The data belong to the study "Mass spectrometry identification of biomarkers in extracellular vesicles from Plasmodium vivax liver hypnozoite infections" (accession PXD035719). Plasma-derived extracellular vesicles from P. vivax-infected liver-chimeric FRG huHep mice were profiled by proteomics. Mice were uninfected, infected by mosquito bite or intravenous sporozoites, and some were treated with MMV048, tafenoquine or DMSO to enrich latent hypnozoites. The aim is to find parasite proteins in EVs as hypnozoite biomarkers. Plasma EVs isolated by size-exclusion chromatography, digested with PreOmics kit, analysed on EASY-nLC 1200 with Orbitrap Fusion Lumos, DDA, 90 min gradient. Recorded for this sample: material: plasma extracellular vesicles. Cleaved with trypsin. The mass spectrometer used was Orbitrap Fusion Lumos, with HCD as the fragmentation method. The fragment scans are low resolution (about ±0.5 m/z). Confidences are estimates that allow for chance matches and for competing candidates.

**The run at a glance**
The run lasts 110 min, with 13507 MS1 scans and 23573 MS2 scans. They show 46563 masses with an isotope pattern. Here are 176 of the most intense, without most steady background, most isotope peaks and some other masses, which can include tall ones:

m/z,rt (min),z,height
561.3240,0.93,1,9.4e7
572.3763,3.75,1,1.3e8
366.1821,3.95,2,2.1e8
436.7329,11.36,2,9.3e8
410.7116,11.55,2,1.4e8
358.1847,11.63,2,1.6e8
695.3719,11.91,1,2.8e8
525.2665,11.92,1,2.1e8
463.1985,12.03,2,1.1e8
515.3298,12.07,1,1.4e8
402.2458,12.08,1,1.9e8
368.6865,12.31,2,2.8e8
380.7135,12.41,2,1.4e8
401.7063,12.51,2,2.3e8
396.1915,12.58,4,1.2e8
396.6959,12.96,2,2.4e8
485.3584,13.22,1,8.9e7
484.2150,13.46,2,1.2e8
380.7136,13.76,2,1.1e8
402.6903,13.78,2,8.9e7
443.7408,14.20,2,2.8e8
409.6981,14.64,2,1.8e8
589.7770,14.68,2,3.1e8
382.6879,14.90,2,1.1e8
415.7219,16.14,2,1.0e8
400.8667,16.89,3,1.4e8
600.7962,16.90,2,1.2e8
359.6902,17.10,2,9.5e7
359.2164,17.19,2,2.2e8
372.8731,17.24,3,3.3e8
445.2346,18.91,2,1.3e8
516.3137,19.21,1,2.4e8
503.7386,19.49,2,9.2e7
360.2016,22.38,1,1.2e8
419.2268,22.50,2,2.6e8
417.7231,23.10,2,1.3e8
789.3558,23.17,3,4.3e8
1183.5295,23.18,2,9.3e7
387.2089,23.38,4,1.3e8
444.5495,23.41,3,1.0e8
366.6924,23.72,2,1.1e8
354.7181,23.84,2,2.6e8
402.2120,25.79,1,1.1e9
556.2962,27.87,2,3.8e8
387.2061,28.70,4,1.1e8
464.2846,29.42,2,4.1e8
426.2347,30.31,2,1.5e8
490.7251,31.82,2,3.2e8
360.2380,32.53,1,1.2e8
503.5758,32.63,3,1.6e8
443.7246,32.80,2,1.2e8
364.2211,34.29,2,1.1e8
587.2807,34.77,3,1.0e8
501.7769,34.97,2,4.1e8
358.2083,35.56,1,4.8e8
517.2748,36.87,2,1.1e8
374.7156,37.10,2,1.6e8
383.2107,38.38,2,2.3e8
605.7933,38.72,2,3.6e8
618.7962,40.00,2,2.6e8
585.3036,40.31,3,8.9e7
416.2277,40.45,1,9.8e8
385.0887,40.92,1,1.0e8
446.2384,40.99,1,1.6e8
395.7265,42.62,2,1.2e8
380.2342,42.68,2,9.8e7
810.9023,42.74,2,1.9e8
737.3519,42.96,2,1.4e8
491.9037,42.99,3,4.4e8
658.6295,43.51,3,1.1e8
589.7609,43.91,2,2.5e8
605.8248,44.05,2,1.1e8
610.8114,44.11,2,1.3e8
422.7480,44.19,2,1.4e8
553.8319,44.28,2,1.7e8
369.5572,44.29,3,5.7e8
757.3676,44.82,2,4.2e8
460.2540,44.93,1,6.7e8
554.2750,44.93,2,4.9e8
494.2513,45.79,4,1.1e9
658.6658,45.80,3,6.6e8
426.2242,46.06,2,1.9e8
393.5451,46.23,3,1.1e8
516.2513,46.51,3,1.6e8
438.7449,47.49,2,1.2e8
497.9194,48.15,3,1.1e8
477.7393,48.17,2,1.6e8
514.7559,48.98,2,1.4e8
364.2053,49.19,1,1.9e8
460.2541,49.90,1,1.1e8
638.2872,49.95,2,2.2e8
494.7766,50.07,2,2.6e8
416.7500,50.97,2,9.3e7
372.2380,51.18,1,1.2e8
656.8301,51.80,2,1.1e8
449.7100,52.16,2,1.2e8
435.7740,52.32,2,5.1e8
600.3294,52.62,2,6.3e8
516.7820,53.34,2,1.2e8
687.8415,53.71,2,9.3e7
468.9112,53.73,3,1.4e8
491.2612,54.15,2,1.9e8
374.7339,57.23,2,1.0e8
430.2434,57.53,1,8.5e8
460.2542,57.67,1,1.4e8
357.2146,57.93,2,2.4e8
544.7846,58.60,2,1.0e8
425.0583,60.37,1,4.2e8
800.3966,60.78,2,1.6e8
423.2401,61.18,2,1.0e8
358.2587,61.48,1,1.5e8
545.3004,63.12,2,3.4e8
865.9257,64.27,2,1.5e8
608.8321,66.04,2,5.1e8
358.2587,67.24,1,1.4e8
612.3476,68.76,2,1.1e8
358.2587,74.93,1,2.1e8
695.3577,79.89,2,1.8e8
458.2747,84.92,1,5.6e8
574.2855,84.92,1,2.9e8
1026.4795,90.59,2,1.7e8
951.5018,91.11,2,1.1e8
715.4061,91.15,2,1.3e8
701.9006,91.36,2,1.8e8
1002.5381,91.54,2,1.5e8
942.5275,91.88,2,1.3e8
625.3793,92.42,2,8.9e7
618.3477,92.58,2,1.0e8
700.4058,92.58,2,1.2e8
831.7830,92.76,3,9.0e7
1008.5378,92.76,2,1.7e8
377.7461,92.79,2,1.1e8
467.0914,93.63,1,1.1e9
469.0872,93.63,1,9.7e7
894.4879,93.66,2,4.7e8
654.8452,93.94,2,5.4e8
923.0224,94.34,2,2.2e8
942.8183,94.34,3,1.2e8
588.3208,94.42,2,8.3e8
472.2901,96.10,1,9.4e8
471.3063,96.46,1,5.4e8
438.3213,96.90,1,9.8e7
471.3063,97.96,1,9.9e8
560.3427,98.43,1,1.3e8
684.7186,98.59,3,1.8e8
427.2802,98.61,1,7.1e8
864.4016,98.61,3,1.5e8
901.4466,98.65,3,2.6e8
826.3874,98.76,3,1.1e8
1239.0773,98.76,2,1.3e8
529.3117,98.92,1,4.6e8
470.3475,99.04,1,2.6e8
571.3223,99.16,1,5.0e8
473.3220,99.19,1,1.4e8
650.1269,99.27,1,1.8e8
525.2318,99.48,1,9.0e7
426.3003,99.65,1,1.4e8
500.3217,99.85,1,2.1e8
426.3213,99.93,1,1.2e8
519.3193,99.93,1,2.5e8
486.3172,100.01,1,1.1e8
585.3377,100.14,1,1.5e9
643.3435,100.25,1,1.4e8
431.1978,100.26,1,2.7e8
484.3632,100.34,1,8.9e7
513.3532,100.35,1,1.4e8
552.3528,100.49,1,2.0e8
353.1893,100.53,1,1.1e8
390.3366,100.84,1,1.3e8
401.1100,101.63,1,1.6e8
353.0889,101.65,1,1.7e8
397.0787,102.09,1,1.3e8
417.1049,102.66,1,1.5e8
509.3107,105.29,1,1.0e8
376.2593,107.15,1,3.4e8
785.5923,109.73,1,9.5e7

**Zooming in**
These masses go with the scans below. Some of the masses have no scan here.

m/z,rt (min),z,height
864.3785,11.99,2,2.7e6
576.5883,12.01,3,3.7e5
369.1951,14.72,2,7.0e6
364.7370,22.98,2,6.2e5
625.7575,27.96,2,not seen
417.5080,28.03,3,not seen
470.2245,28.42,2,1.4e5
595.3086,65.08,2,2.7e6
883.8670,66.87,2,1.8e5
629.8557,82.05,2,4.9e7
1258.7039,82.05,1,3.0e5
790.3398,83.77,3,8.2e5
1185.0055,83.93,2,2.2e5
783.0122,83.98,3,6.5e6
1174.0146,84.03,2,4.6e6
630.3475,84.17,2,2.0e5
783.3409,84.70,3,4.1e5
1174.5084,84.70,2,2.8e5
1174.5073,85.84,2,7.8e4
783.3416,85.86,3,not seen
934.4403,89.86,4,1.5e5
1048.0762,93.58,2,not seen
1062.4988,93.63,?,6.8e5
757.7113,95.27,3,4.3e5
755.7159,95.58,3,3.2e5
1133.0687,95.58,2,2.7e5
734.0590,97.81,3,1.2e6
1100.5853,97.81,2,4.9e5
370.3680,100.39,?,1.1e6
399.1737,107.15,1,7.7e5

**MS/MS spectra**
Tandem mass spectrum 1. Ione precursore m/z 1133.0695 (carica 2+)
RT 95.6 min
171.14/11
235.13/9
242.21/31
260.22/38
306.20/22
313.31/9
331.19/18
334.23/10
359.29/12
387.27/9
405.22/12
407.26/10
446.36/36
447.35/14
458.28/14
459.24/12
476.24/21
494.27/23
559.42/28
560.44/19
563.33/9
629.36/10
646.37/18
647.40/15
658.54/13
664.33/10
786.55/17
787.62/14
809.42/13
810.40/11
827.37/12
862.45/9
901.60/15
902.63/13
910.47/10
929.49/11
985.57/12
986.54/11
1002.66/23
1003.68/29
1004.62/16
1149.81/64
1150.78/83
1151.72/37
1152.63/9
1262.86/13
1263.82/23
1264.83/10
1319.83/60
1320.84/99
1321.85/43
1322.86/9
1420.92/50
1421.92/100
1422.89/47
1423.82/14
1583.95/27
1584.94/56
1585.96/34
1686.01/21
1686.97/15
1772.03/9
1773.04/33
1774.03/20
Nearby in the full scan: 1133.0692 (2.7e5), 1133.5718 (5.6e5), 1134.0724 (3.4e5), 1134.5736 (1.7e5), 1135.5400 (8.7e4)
Best candidate: STAAM[Dioxidation]STYTGIFTDQVLSVLK, 0.90
Fragment matches: y10 at 1149.81, y12 at 1319.83, y13 at 1420.92, b3 or y2 at 260.22, y4 at 446.36, b3-H2O or y2-H2O at 242.21, y18^2+ at 1003.68, y5 at 559.42, y14 at 1583.95, y9 at 1002.66, b5 at 494.27, b5-H2O at 476.24, b4 at 331.19, y7 at 786.55, y8 at 901.60, y4 isotope at 447.35, y11 at 1262.86, y6 at 658.54, y3 at 359.29, b8-H2O at 827.37, y9-NH3 or b10-H2O at 985.57, b2-H2O at 171.14, b7-H2O at 664.33, b6-H2O at 563.33, y16 at 1772.03, b4-H2O at 313.31

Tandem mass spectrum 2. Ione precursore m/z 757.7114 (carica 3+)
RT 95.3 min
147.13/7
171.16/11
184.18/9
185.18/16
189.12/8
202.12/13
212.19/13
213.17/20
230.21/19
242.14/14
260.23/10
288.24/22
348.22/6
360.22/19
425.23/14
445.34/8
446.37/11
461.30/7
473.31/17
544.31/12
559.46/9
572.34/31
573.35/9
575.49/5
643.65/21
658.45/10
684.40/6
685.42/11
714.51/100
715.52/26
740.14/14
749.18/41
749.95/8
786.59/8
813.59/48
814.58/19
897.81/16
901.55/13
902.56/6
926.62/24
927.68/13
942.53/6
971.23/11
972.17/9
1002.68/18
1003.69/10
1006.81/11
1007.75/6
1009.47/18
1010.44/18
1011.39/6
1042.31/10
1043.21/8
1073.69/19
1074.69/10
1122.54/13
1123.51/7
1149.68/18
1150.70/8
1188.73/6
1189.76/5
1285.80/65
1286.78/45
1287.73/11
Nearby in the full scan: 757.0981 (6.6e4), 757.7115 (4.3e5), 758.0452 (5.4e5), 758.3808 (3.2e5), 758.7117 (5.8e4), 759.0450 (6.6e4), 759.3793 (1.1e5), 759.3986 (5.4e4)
Best candidate: no peptide assigned

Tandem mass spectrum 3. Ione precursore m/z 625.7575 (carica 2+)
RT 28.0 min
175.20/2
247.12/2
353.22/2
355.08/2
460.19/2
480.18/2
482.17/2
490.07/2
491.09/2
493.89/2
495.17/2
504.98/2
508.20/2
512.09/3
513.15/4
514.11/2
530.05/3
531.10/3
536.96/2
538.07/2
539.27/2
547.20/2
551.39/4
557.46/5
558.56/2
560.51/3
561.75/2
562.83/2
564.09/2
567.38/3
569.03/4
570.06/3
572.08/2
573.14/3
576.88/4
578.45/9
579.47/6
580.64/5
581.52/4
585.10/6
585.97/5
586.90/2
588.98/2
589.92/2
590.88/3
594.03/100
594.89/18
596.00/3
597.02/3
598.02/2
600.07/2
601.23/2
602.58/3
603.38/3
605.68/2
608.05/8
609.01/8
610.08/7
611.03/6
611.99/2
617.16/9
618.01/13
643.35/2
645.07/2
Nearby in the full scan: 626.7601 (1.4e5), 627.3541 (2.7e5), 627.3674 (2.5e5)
Best candidate: NSEEFAAAM[Oxidation]SR + a sodium ion in place of a proton (+21.982 Da) (site open), 0.40; or anything else, 0.60
Fragment matches: y5 at 551.39, y4 at 480.18

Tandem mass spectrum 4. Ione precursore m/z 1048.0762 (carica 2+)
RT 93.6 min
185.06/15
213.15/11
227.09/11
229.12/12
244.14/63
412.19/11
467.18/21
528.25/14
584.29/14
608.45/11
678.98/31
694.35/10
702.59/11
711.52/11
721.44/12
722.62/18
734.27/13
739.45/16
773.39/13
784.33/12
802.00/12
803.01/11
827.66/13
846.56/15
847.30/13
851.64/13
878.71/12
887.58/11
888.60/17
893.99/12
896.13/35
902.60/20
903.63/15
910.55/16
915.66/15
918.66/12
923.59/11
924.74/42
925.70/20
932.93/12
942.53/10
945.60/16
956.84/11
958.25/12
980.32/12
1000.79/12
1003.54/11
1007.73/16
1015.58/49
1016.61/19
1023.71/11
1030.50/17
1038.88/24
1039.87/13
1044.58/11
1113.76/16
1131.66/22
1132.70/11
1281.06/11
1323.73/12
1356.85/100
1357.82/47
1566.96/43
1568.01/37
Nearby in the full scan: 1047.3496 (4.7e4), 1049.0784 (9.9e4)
Best candidate: LVNN[Deamidated]SPLPQSVVFDVQIPK, 0.45; or LVN[Deamidated]NSPLPQSVVFDVQIPK, 0.35; or anything else, 0.20
Same sequence; the site is what is uncertain.
Fragment matches (top candidate): y12 at 1356.85, y2 at 244.14, y12 isotope at 1357.82, y14 at 1566.96, y14 isotope at 1568.01, y12^2+ at 678.98, y10 at 1131.66, y8 at 945.60, b7 at 739.45, y7 at 846.56, y5 at 584.29, y15^2+ at 827.66, b7-H2O at 721.44, b2 at 213.15, y9 at 1044.58, b6-H2O at 608.45, y2-NH3 at 227.09, a7 at 711.52, y10 isotope at 1132.70

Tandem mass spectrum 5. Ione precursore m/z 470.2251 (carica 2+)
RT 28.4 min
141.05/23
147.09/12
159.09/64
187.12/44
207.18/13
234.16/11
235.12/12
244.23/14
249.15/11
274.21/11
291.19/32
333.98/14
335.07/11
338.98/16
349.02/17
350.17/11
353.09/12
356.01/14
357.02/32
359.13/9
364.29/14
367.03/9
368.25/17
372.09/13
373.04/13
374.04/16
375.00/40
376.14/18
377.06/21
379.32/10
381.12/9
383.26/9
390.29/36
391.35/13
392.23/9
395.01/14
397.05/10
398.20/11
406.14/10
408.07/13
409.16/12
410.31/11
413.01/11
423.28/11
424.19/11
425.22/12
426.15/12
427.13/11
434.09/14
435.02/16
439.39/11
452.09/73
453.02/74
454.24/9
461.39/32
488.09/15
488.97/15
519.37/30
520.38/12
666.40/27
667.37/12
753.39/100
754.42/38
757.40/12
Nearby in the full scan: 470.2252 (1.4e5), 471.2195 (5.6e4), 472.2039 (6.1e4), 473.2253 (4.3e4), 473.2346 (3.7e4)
Best candidate: GESFEVGSK, 0.99
Fragment matches: y7 at 753.39, a2 at 159.09, b2 at 187.12, y7 isotope at 754.42, y4 at 390.29, precursor-H2O^2+ at 461.39, y3 at 291.19, y5 at 519.37, y6 at 666.40, y4 isotope at 391.35, y5 isotope at 520.38, y1 at 147.09, y6 isotope at 667.37, y2 at 234.16, b3 or y3-NH3 at 274.21

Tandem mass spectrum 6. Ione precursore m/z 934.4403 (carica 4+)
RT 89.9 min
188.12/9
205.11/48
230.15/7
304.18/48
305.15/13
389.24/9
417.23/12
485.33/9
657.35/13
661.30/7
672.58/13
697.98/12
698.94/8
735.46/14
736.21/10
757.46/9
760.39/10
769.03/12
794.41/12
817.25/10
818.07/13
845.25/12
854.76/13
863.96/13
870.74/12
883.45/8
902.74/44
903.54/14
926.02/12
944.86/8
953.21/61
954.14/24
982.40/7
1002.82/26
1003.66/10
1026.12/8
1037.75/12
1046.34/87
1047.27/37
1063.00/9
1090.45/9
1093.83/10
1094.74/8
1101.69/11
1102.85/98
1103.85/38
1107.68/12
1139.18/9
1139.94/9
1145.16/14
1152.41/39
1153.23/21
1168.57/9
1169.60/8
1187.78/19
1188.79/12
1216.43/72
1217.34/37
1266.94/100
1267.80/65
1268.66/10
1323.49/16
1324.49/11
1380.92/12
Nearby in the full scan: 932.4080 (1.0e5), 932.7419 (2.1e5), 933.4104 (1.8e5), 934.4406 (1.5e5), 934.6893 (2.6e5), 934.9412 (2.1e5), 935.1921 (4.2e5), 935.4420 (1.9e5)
Best candidate: GM[Oxidation]VLDENSNNLTGAVISVTGINHDVTSGEHGDYFR, 0.99
Fragment matches: y24^2+ at 1266.94, y20^2+ at 1102.85, y19^2+ at 1046.34, y23^2+ at 1216.43, y17^2+ at 953.21, b3 at 304.18, b2 at 205.11, y16^2+ at 902.74, y21^2+ at 1152.41, y18^2+ at 1002.82, y22^2+ or b34^3+ at 1187.78, y25^2+ at 1323.49, y20^3+ at 735.46, y5 at 657.35, y19^3+ at 697.98, b4 at 417.23, y6 at 794.41, y13^2+ at 760.39, y10 at 1168.57, b7-H2O at 757.46, b10 at 1090.45, y3 at 485.33, y10 isotope at 1169.60, b6 at 661.30

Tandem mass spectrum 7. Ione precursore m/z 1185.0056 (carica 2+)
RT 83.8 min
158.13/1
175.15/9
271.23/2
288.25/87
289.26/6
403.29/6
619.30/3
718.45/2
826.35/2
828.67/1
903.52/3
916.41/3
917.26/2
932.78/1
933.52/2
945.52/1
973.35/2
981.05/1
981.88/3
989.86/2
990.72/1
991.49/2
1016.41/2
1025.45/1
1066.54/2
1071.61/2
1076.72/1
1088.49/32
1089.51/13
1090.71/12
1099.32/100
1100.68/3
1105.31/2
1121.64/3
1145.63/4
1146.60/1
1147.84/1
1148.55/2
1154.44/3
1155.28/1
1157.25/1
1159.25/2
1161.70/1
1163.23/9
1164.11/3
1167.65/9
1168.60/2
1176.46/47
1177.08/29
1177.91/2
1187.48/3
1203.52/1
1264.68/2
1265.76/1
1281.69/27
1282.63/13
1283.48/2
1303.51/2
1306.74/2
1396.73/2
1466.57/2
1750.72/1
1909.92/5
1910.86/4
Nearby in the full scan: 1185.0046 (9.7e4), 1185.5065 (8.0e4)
Best candidate: unassigned

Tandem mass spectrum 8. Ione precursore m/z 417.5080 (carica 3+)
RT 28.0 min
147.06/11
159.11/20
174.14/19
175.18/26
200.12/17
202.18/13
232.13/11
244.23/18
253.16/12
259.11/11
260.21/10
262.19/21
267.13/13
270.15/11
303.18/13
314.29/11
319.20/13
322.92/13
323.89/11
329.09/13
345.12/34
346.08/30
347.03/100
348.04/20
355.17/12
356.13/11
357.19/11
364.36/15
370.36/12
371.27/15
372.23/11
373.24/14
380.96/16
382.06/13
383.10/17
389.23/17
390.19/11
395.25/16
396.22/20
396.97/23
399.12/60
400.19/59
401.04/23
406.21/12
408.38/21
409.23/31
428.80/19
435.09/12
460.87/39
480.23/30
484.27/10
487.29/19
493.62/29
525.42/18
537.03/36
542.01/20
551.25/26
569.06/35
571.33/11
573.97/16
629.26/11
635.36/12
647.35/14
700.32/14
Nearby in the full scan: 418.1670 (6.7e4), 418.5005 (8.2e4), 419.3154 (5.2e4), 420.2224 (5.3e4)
Best candidate: NSEEFAAAM[Oxidation]SR and a sodium ion in place of a proton (+21.982 Da), position not fixed by the fragments, 0.90
Fragment matches: y8^2+ at 460.87, y10^2+ at 569.06, y3 at 409.23, y4 at 480.23, y5 at 551.25, y1 at 175.18, y2 at 262.19, a2 at 174.14, y9^2+ at 525.42, y2-H2O at 244.23, b6 at 700.32, b2 at 202.18, b5 at 629.26

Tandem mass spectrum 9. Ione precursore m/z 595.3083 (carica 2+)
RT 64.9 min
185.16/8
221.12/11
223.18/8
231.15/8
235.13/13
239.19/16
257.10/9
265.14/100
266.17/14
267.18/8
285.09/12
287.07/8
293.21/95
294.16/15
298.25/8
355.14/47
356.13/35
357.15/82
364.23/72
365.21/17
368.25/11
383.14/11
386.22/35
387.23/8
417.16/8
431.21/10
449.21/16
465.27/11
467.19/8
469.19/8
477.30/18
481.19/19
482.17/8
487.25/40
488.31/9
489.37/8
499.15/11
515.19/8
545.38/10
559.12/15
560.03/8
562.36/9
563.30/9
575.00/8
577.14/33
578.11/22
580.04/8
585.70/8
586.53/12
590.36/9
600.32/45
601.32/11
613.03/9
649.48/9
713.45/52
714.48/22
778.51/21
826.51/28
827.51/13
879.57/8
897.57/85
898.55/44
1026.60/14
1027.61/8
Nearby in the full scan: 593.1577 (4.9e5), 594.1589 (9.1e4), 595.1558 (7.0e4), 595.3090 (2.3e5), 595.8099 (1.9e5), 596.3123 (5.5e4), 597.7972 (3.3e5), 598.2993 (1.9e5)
Best candidate: YEALLLTHET, 0.99
Fragment matches: a2 at 265.14, b2 at 293.21, y8 at 897.57, y6^2+ at 357.15, b3 at 364.23, y6 at 713.45, y5 at 600.32, y8 isotope at 898.55, y4 at 487.25, y3 at 386.22, y7 at 826.51, y6 isotope at 714.48, b4 at 477.30, b3 isotope at 365.21, a4 or y8^2+ at 449.21, y9 at 1026.60, y7 isotope at 827.51, precursor-H2O^2+ at 586.53, y3-H2O at 368.25, y5 isotope at 601.32, a5 at 562.36, y4 isotope at 488.31, b5 at 590.36, y3 isotope at 387.23, y2-H2O at 231.15, y9 isotope at 1027.61, y8-H2O at 879.57, y4-H2O at 469.19

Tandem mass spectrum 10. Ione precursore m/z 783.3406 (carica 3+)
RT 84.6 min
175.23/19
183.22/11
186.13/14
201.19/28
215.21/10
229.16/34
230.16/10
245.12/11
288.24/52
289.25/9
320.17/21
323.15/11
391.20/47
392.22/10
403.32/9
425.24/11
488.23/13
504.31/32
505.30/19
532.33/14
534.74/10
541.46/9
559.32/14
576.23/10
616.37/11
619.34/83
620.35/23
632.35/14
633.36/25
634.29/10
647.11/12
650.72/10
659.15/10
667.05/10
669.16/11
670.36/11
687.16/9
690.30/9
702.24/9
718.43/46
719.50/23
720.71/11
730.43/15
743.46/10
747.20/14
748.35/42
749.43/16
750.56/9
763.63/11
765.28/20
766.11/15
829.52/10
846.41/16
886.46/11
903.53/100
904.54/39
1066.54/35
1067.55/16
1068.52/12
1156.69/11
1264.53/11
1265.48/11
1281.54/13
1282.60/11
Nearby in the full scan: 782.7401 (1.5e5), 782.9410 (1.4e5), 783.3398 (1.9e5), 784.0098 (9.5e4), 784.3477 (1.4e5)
Best candidate: GDFANANN[Deamidated]FDNTYGQVSEDLR, 0.60; or GDFANAN[Deamidated]NFDNTYGQVSEDLR, 0.20; or GDFANANNFDN[Deamidated]TYGQVSEDLR, 0.10
Same sequence; the site is what is uncertain.
Fragment matches (top candidate): y8 at 903.53, y5 at 619.34, y2 at 288.24, b4 at 391.20, y6 at 718.43, y8 isotope at 904.54, y9 at 1066.54, y6 isotope at 719.50, y5 isotope at 620.35, b3 at 320.17, y1 at 175.23, y7 at 846.41, y4 at 532.33, b5-NH3 at 488.23, y11 at 1281.54, b12-H2O or y11-NH3 at 1264.53, y8-NH3 at 886.46, b4 isotope at 392.22, b6 at 576.23, b7 at 690.30, y3 at 403.32

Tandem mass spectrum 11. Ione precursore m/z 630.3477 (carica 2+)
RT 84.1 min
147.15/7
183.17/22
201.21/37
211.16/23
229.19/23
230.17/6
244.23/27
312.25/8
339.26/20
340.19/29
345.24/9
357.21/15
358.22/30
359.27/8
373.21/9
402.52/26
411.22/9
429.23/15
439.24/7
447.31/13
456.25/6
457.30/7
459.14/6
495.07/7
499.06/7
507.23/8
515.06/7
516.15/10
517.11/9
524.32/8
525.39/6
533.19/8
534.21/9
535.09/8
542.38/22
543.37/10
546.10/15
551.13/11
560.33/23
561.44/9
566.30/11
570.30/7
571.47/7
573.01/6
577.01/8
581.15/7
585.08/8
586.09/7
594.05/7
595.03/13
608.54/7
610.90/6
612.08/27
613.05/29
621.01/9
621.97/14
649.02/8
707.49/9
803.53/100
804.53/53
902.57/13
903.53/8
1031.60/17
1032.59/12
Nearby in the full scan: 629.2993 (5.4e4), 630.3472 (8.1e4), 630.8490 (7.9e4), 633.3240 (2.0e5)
Best candidate: EVQ[Deamidated]VPTFTIPK, 0.70; or anything else, 0.30
Fragment matches: y7 at 803.53, y7 isotope at 804.53, a2 at 201.21, b3 at 358.22, b3-H2O at 340.19, y2 at 244.23, y7^2+ at 402.52, b2 at 229.19, b2-H2O at 211.16, y3-H2O at 339.26, y9 at 1031.60, a4 at 429.23, y3 at 357.21, y8 at 902.57, y9 isotope at 1032.59, b3 isotope at 359.27, b4 at 457.30, y1 at 147.15, b4-H2O at 439.24

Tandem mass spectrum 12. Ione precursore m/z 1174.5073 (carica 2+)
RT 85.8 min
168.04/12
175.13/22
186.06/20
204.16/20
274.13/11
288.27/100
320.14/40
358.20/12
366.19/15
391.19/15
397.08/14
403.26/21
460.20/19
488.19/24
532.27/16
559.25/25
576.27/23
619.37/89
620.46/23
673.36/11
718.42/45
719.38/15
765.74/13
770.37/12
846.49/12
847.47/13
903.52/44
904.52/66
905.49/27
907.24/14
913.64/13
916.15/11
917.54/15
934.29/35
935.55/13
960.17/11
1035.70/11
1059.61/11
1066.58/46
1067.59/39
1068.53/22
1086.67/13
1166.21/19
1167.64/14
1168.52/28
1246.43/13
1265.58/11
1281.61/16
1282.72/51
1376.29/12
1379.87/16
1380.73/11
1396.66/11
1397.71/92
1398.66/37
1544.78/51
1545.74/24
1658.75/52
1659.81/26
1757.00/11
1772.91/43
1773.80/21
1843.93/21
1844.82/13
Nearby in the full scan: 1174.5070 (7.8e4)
Best candidate: GDFANANNFDNTYGQ[Deamidated]VSEDLR, 0.70; or GDFANANNFDN[Deamidated]TYGQVSEDLR, 0.20
Same sequence; the site is what is uncertain.
Fragment matches (top candidate): y2 at 288.27, y12 at 1397.71, y5 at 619.37, y8 at 904.52, y14 at 1658.75, y11 at 1282.72, y13 at 1544.78, b10 at 1066.58, y6 at 718.42, y15 at 1772.91, b3 at 320.14, y9 at 1067.59, y12 isotope at 1398.66, y10 at 1168.52, y8 isotope at 905.49, y14 isotope at 1659.81, b6-NH3 at 559.25, y13 isotope at 1545.74, b5-NH3 at 488.19, y5 isotope at 620.46, b6 at 576.27, y9 isotope at 1068.53, y1 at 175.13, y15 isotope at 1773.80, y3 at 403.26, y16 at 1843.93, y4 at 532.27, b12 at 1281.61, y6 isotope at 719.38, b4 at 391.19, y7 at 847.47, y16 isotope at 1844.82, y16-H2O^2+ at 913.64, b7-NH3 at 673.36, y11-NH3 at 1265.58

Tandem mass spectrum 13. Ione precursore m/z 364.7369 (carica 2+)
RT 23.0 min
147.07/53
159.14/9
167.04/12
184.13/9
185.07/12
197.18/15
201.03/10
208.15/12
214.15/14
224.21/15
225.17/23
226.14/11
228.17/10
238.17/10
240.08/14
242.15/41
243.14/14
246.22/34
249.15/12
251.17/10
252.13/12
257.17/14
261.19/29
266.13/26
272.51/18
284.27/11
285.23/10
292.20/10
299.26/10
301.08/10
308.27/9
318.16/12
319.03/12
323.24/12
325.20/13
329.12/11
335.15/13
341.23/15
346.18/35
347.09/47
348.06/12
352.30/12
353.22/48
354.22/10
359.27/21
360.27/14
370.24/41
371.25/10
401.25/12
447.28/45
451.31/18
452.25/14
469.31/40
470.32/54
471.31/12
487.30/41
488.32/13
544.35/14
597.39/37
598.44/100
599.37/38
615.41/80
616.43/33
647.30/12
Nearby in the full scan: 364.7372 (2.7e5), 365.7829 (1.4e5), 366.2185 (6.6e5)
Best candidate: SPGKVLK, 0.60; or anything else, 0.40
Fragment matches: y1 at 147.07, b4 at 370.24, b3 at 242.15, y4 at 487.30, b5 at 469.31, y3 at 359.27, b5-H2O at 451.31, b3-H2O at 224.21, y3-H2O at 341.23, y5 at 544.35, a3 at 214.15, y4 isotope at 488.32, b2 at 185.07, b2-H2O at 167.04, b4 isotope at 371.25

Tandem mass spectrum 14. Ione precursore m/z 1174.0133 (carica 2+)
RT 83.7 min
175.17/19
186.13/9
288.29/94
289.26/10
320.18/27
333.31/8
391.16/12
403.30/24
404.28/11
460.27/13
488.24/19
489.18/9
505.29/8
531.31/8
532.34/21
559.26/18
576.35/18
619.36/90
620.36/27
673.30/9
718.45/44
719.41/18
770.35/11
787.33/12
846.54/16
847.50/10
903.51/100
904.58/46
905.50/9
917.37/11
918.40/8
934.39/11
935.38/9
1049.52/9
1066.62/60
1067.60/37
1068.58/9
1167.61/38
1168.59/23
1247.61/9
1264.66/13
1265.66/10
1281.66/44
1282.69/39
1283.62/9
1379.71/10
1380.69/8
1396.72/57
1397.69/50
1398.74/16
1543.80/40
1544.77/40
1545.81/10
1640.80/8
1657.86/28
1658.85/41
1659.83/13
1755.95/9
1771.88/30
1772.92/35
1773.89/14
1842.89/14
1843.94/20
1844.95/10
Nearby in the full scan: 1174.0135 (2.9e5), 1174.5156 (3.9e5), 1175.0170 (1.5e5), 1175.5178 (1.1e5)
Best candidate: GDFANANNFDNTYGQVSEDLR, 0.99
Fragment matches: y8 at 903.51, y2 at 288.29, y5 at 619.36, y9 at 1066.62, y12 at 1396.72, y12 isotope at 1397.69, y8 isotope at 904.58, y6 at 718.45, y11 at 1281.66, y13 at 1543.80, y13 isotope at 1544.77, y11 isotope at 1282.69, y10 at 1167.61, y9 isotope at 1067.60, y15 isotope at 1772.92, y15 at 1771.88, y14 at 1657.86, y5 isotope at 620.36, b3 at 320.18, y3 at 403.30, y10 isotope at 1168.59, y4 at 532.34, y1 at 175.17, b5-NH3 at 488.24, y6 isotope at 719.41, b6 at 576.35, b6-NH3 at 559.26, y7 at 846.54, y16 at 1842.89, y11-NH3 or b12-NH3 at 1264.66, b8-NH3 at 787.33, b4 at 391.16, b9-NH3 at 934.39, y12-NH3 at 1379.71, y7 isotope at 847.50, b7-NH3 at 673.30, y9-NH3 or b10-NH3 at 1049.52, y12-NH3 isotope at 1380.69, b5 at 505.29, y14-NH3 at 1640.80

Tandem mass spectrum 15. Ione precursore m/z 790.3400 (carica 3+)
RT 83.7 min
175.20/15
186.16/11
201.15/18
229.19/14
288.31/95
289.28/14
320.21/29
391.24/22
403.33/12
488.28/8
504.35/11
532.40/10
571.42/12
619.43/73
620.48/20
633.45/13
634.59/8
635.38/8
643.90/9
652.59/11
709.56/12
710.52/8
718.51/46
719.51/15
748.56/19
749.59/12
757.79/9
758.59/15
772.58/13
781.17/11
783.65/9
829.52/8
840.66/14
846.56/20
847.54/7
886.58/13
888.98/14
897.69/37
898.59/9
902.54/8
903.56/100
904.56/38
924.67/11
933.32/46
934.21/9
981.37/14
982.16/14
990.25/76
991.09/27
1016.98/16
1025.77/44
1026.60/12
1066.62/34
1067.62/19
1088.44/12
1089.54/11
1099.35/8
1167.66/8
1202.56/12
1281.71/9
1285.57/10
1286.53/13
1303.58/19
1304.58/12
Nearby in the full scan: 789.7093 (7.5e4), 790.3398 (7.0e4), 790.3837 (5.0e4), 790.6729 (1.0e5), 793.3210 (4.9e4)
Relative to scan 14, this peptide measures about 21.99 Da heavier. Shared peaks include scan 14's y4, y5, y6, y7, y8, y9, y10 and y11.
Best candidate: GDFANANNFDNTYGQVSEDLR plus a sodium ion in place of a proton (+21.982 Da), site not determined, 0.90
Fragment matches: y8 at 903.56, y2 at 288.31, y17^2+ at 990.25, y5 at 619.43, y16^2+ at 933.32, y6 at 718.51, y18^2+ at 1025.77, y8 isotope at 904.56, y15^2+ at 897.69, y9 at 1066.62, b3 at 320.21, b4 at 391.24, y5 isotope at 620.48, y7 at 846.56, y9 isotope at 1067.62, b12 at 1303.58, y1 at 175.20, y6 isotope at 719.51, y14^2+ at 840.66, b11 at 1202.56, b12 isotope at 1304.58, b10 at 1088.44, y3 at 403.33, b12^2+ at 652.59, b12-H2O at 1285.57, y4 at 532.40, y11 at 1281.71, y13^2+ at 783.65, y10 at 1167.66, b5-NH3 at 488.28, y19^2+ at 1099.35, y7-NH3 at 829.52, y7 isotope at 847.54

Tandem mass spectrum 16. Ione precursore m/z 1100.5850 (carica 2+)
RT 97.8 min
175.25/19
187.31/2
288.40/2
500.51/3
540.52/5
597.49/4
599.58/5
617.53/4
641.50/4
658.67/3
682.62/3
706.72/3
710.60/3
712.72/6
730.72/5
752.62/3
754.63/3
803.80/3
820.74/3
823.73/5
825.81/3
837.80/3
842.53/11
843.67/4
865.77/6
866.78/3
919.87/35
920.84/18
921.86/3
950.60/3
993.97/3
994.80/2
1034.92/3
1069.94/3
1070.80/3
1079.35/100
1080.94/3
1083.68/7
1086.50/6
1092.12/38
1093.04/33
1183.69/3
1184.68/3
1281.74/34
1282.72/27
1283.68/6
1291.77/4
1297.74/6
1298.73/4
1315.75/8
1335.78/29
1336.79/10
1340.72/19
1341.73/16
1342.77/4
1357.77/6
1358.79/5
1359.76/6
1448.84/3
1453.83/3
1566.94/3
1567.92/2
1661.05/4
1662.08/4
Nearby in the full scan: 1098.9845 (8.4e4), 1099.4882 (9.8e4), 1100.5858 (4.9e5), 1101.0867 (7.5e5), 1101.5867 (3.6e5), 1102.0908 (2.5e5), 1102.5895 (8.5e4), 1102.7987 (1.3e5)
Best candidate: TLSSEVLIPGFDVNFGTILR plus a sodium ion in place of a proton (+21.982 Da), site not determined, 0.90
Fragment matches: y8 at 919.87, b12 at 1281.74, y12 at 1335.78, b12 isotope at 1282.72, y1 at 175.25, y8 isotope at 920.84, y12 isotope at 1336.79, b8 at 865.77, b5 at 540.52, y15 at 1661.05, y15 isotope at 1662.08, y13 at 1448.84, b8 isotope at 866.78, y6 at 706.72, y7 at 820.74, b7 at 752.62, y9 at 1034.92, a2 at 187.31, y2 at 288.40

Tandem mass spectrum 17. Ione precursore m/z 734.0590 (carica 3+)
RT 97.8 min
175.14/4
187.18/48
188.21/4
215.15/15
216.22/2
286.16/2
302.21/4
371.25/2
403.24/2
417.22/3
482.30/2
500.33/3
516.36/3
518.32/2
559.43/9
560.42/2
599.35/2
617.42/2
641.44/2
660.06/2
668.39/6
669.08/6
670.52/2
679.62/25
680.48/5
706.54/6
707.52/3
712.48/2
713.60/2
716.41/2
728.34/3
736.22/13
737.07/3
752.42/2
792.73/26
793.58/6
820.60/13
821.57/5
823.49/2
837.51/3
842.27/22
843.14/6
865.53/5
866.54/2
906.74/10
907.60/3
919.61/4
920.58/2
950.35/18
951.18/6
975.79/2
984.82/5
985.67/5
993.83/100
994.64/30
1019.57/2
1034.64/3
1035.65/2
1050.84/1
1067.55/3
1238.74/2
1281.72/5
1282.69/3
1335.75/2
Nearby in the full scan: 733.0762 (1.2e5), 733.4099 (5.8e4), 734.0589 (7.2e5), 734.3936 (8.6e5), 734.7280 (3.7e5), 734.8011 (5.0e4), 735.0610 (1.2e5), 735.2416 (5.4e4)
Best candidate: no confident match

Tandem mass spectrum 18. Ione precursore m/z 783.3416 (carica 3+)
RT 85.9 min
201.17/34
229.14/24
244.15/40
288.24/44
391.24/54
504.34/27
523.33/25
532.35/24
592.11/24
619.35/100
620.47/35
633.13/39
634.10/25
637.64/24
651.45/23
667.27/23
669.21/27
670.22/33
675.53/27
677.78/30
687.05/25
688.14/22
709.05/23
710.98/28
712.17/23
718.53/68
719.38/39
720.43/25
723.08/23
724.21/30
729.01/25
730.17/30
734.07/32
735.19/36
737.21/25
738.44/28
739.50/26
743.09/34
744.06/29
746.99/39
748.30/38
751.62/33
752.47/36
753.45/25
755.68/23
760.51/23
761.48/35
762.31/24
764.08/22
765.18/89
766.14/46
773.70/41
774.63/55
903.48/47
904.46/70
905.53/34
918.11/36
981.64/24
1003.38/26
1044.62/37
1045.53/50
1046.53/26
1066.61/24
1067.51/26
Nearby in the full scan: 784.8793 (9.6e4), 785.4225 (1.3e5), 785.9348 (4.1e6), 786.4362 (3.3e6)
Best candidate: GDFANAN[Deamidated]NFDNTYGQVSEDLR, 0.25; or GDFANANN[Deamidated]FDNTYGQVSEDLR, 0.20; or GDFANANNFDN[Deamidated]TYGQVSEDLR, 0.15; or GDFANANNFDNTYGQ[Deamidated]VSEDLR, 0.15; or anything else, 0.25
Same sequence; the site is what is uncertain.
Fragment matches (top candidate): y5 at 619.35, y6 at 718.53, b4 at 391.24, y8 at 903.48, y2 at 288.24, y6 isotope at 719.38, y5 isotope at 620.47, b10 at 1067.51, y9 at 1066.61, y4 at 532.35

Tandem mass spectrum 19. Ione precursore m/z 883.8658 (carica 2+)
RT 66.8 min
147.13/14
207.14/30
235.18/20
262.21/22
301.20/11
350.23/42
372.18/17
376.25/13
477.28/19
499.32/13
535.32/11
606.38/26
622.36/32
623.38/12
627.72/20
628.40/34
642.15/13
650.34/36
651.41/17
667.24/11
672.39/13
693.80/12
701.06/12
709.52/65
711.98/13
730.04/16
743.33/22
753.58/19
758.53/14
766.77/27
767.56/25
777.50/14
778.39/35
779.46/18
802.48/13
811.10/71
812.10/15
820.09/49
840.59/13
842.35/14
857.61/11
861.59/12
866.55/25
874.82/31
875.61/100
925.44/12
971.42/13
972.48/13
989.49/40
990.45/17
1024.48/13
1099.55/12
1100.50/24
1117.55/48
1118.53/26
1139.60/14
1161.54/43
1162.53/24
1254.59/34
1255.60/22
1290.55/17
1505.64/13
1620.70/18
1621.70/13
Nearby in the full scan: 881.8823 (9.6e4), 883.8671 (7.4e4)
Best candidate: SFDYHQFVDETNDK with a sodium ion in place of a proton (+21.982 Da); the site is not settled, 0.90
Fragment matches: b13^2+ at 811.10, y11^2+ at 709.52, y9 at 1117.55, b9 at 1161.54, b3 at 350.23, y8 at 989.49, b5 at 650.34, b6 at 778.39, y10 at 1254.59, a5 at 622.36, precursor-H2O^2+ at 874.82, a2 at 207.14, y5 at 606.38, y9 isotope at 1118.53, y9-NH3 at 1100.50, b9 isotope at 1162.53, y10 isotope at 1255.60, y6 at 743.33, y2 at 262.21, b2 at 235.18, y4 at 477.28, b12^2+ at 753.58, b6 isotope at 779.46, b13 at 1620.70, b10 at 1290.55, b5 isotope at 651.41, y8 isotope at 990.45, y1 at 147.13, y7 at 842.35, b8 at 1024.48, y3 at 376.25, y13^2+ at 840.59, b12 at 1505.64, y8-NH3 at 972.48, b13 isotope at 1621.70, y8-H2O at 971.42, b7 at 925.44, y9-H2O at 1099.55

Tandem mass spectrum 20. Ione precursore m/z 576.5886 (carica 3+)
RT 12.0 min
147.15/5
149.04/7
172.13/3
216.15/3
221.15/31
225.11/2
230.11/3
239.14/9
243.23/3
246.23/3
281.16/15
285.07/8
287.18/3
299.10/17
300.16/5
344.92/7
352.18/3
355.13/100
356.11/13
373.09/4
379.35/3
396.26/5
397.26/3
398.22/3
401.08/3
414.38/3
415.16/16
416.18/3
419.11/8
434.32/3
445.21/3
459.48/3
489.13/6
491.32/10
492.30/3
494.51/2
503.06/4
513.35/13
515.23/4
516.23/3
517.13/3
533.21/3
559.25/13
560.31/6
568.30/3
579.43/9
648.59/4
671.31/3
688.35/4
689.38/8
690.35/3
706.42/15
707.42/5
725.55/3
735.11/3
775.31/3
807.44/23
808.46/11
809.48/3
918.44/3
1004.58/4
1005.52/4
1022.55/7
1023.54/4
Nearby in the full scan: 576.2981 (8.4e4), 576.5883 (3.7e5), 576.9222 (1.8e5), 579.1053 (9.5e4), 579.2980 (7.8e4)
Best candidate: GANGDGSM[Oxidation]SQTQSGSTVK, 0.99
Fragment matches: y8 at 807.44, b5 at 415.16, y7 at 706.42, b7 at 559.25, y8 isotope at 808.46, y5 at 491.32, y1 at 147.15, y7 isotope at 707.42, y5 isotope at 492.30, b3 at 243.23, b5 isotope at 416.18, y4 at 434.32, y2 at 246.23, b9-H2O at 775.31, b3-H2O at 225.11

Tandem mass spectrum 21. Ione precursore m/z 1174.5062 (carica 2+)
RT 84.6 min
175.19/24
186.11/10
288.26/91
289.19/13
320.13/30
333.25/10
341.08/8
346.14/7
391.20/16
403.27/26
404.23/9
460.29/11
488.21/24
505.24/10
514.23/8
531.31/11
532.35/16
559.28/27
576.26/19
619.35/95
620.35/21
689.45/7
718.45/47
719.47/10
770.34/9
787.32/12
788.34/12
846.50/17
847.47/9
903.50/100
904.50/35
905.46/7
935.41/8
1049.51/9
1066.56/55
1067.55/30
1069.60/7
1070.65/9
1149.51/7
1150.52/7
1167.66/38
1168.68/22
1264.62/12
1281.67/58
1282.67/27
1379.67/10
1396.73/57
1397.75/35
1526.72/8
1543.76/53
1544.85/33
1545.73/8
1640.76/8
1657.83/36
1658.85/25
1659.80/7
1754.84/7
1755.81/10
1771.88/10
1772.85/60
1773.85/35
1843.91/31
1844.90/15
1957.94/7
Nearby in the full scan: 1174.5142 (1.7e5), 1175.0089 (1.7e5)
Relative to scan 14, the neutral mass is about 0.99 Da heavier. Recurring here: that scan's y6, y7, y8, y9, y10, y11, y12 and y13.
Best candidate: GDFANANN[Deamidated]FDNTYGQVSEDLR, 0.50; or GDFANAN[Deamidated]NFDNTYGQVSEDLR, 0.45
Same sequence; the site is what is uncertain.
Fragment matches (top candidate): y8 at 903.50, y5 at 619.35, y2 at 288.26, y15 at 1772.85, y11 at 1281.67, y12 at 1396.73, y9 at 1066.56, y13 at 1543.76, y6 at 718.45, y10 at 1167.66, y8 isotope at 904.50, y15 isotope at 1773.85, y12 isotope at 1397.75, y13 isotope at 1544.85, y16 at 1843.91, b3 at 320.13, y11 isotope at 1282.67, b6-NH3 at 559.28, y3 at 403.27, y1 at 175.19, b5-NH3 at 488.21, y10 isotope at 1168.68, y5 isotope at 620.35, b6 at 576.26, y7 at 846.50, y4 at 532.35, b4 at 391.20, y16 isotope at 1844.90, y11-NH3 or b12-H2O at 1264.62, b8-NH3 at 788.34, b8-H2O at 787.32, b5 at 505.24, y6 isotope at 719.47, y12-NH3 at 1379.67, y15-NH3 at 1755.81, y9-NH3 or b10-H2O at 1049.51, y7 isotope at 847.47, y3 isotope at 404.23, y4-H2O at 514.23, y14-H2O at 1640.76, y13-NH3 at 1526.72, b9-NH3 at 935.41, y10-NH3 at 1150.52, y15-H2O at 1754.84, y17 at 1957.94, y10-H2O at 1149.51

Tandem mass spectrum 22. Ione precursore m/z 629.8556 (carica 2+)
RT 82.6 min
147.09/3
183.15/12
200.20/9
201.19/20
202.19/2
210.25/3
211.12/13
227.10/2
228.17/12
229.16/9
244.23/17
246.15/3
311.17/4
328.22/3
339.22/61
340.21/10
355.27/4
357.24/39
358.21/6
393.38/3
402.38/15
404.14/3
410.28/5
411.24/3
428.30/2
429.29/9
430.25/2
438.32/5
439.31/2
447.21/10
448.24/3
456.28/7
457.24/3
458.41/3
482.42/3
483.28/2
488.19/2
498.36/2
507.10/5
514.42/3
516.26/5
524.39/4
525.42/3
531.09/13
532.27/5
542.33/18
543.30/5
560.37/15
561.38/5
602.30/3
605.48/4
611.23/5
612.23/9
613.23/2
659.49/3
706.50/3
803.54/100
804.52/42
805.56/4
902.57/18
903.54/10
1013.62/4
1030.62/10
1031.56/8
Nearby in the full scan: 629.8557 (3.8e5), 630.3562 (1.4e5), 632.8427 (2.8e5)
Best candidate: EVQVPTFTIPK, 0.99
Fragment matches: y7 at 803.54, b3-H2O or y3-H2O at 339.22, y7 isotope at 804.52, b3 or y3 at 357.24, a2 at 201.19, y8 at 902.57, y2 at 244.23, y7^2+ at 402.38, b2-H2O at 211.12, y9 at 1030.62, y8 isotope at 903.54, b2 at 229.16, y9 isotope at 1031.56, b4 at 456.28, b4-H2O at 438.32, y5 at 605.48, y9-NH3 at 1013.62, y4 at 458.41, y6 at 706.50, y1 at 147.09, a4 at 428.30, y2-NH3 at 227.10

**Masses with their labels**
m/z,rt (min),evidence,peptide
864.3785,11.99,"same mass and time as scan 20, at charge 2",GANGDGSM[Oxidation]SQTQSGSTVK
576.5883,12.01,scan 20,GANGDGSM[Oxidation]SQTQSGSTVK
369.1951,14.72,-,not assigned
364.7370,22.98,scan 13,SPGKVLK (uncertain)
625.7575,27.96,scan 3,NSEEFAAAM[Oxidation]SR with a sodium ion in place of a proton (+21.982 Da) (unlocalised) (only a guess)
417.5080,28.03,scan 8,NSEEFAAAM[Oxidation]SR with a sodium ion in place of a proton (+21.982 Da); the site is not settled
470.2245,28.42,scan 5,GESFEVGSK
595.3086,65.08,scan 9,YEALLLTHET
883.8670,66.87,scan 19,"SFDYHQFVDETNDK, carrying a sodium ion in place of a proton (+21.982 Da) at an undetermined site"
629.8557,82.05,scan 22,EVQVPTFTIPK
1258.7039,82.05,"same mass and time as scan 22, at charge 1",EVQVPTFTIPK
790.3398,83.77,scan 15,"GDFANANNFDNTYGQVSEDLR, carrying a sodium ion in place of a proton (+21.982 Da) at an undetermined site"
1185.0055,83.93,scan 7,not assigned
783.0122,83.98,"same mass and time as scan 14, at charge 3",GDFANANNFDNTYGQVSEDLR
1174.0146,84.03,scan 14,GDFANANNFDNTYGQVSEDLR
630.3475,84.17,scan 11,EVQ[Deamidated]VPTFTIPK (uncertain)
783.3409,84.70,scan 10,GDFANANN[Deamidated]FDNTYGQVSEDLR (site uncertain)
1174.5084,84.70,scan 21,GDFANANN[Deamidated]FDNTYGQVSEDLR (site uncertain)
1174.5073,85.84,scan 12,GDFANANNFDNTYGQ[Deamidated]VSEDLR (site uncertain)
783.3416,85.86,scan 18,GDFANAN[Deamidated]NFDNTYGQVSEDLR (only a guess)
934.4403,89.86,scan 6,GM[Oxidation]VLDENSNNLTGAVISVTGINHDVTSGEHGDYFR
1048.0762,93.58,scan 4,LVNN[Deamidated]SPLPQSVVFDVQIPK (only a guess)
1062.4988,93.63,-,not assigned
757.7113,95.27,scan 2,not assigned
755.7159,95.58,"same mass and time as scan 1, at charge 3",STAAM[Dioxidation]STYTGIFTDQVLSVLK
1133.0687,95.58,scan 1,STAAM[Dioxidation]STYTGIFTDQVLSVLK
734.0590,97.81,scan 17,not assigned
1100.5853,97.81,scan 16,TLSSEVLIPGFDVNFGTILR with a sodium ion in place of a proton (+21.982 Da); the site is not settled
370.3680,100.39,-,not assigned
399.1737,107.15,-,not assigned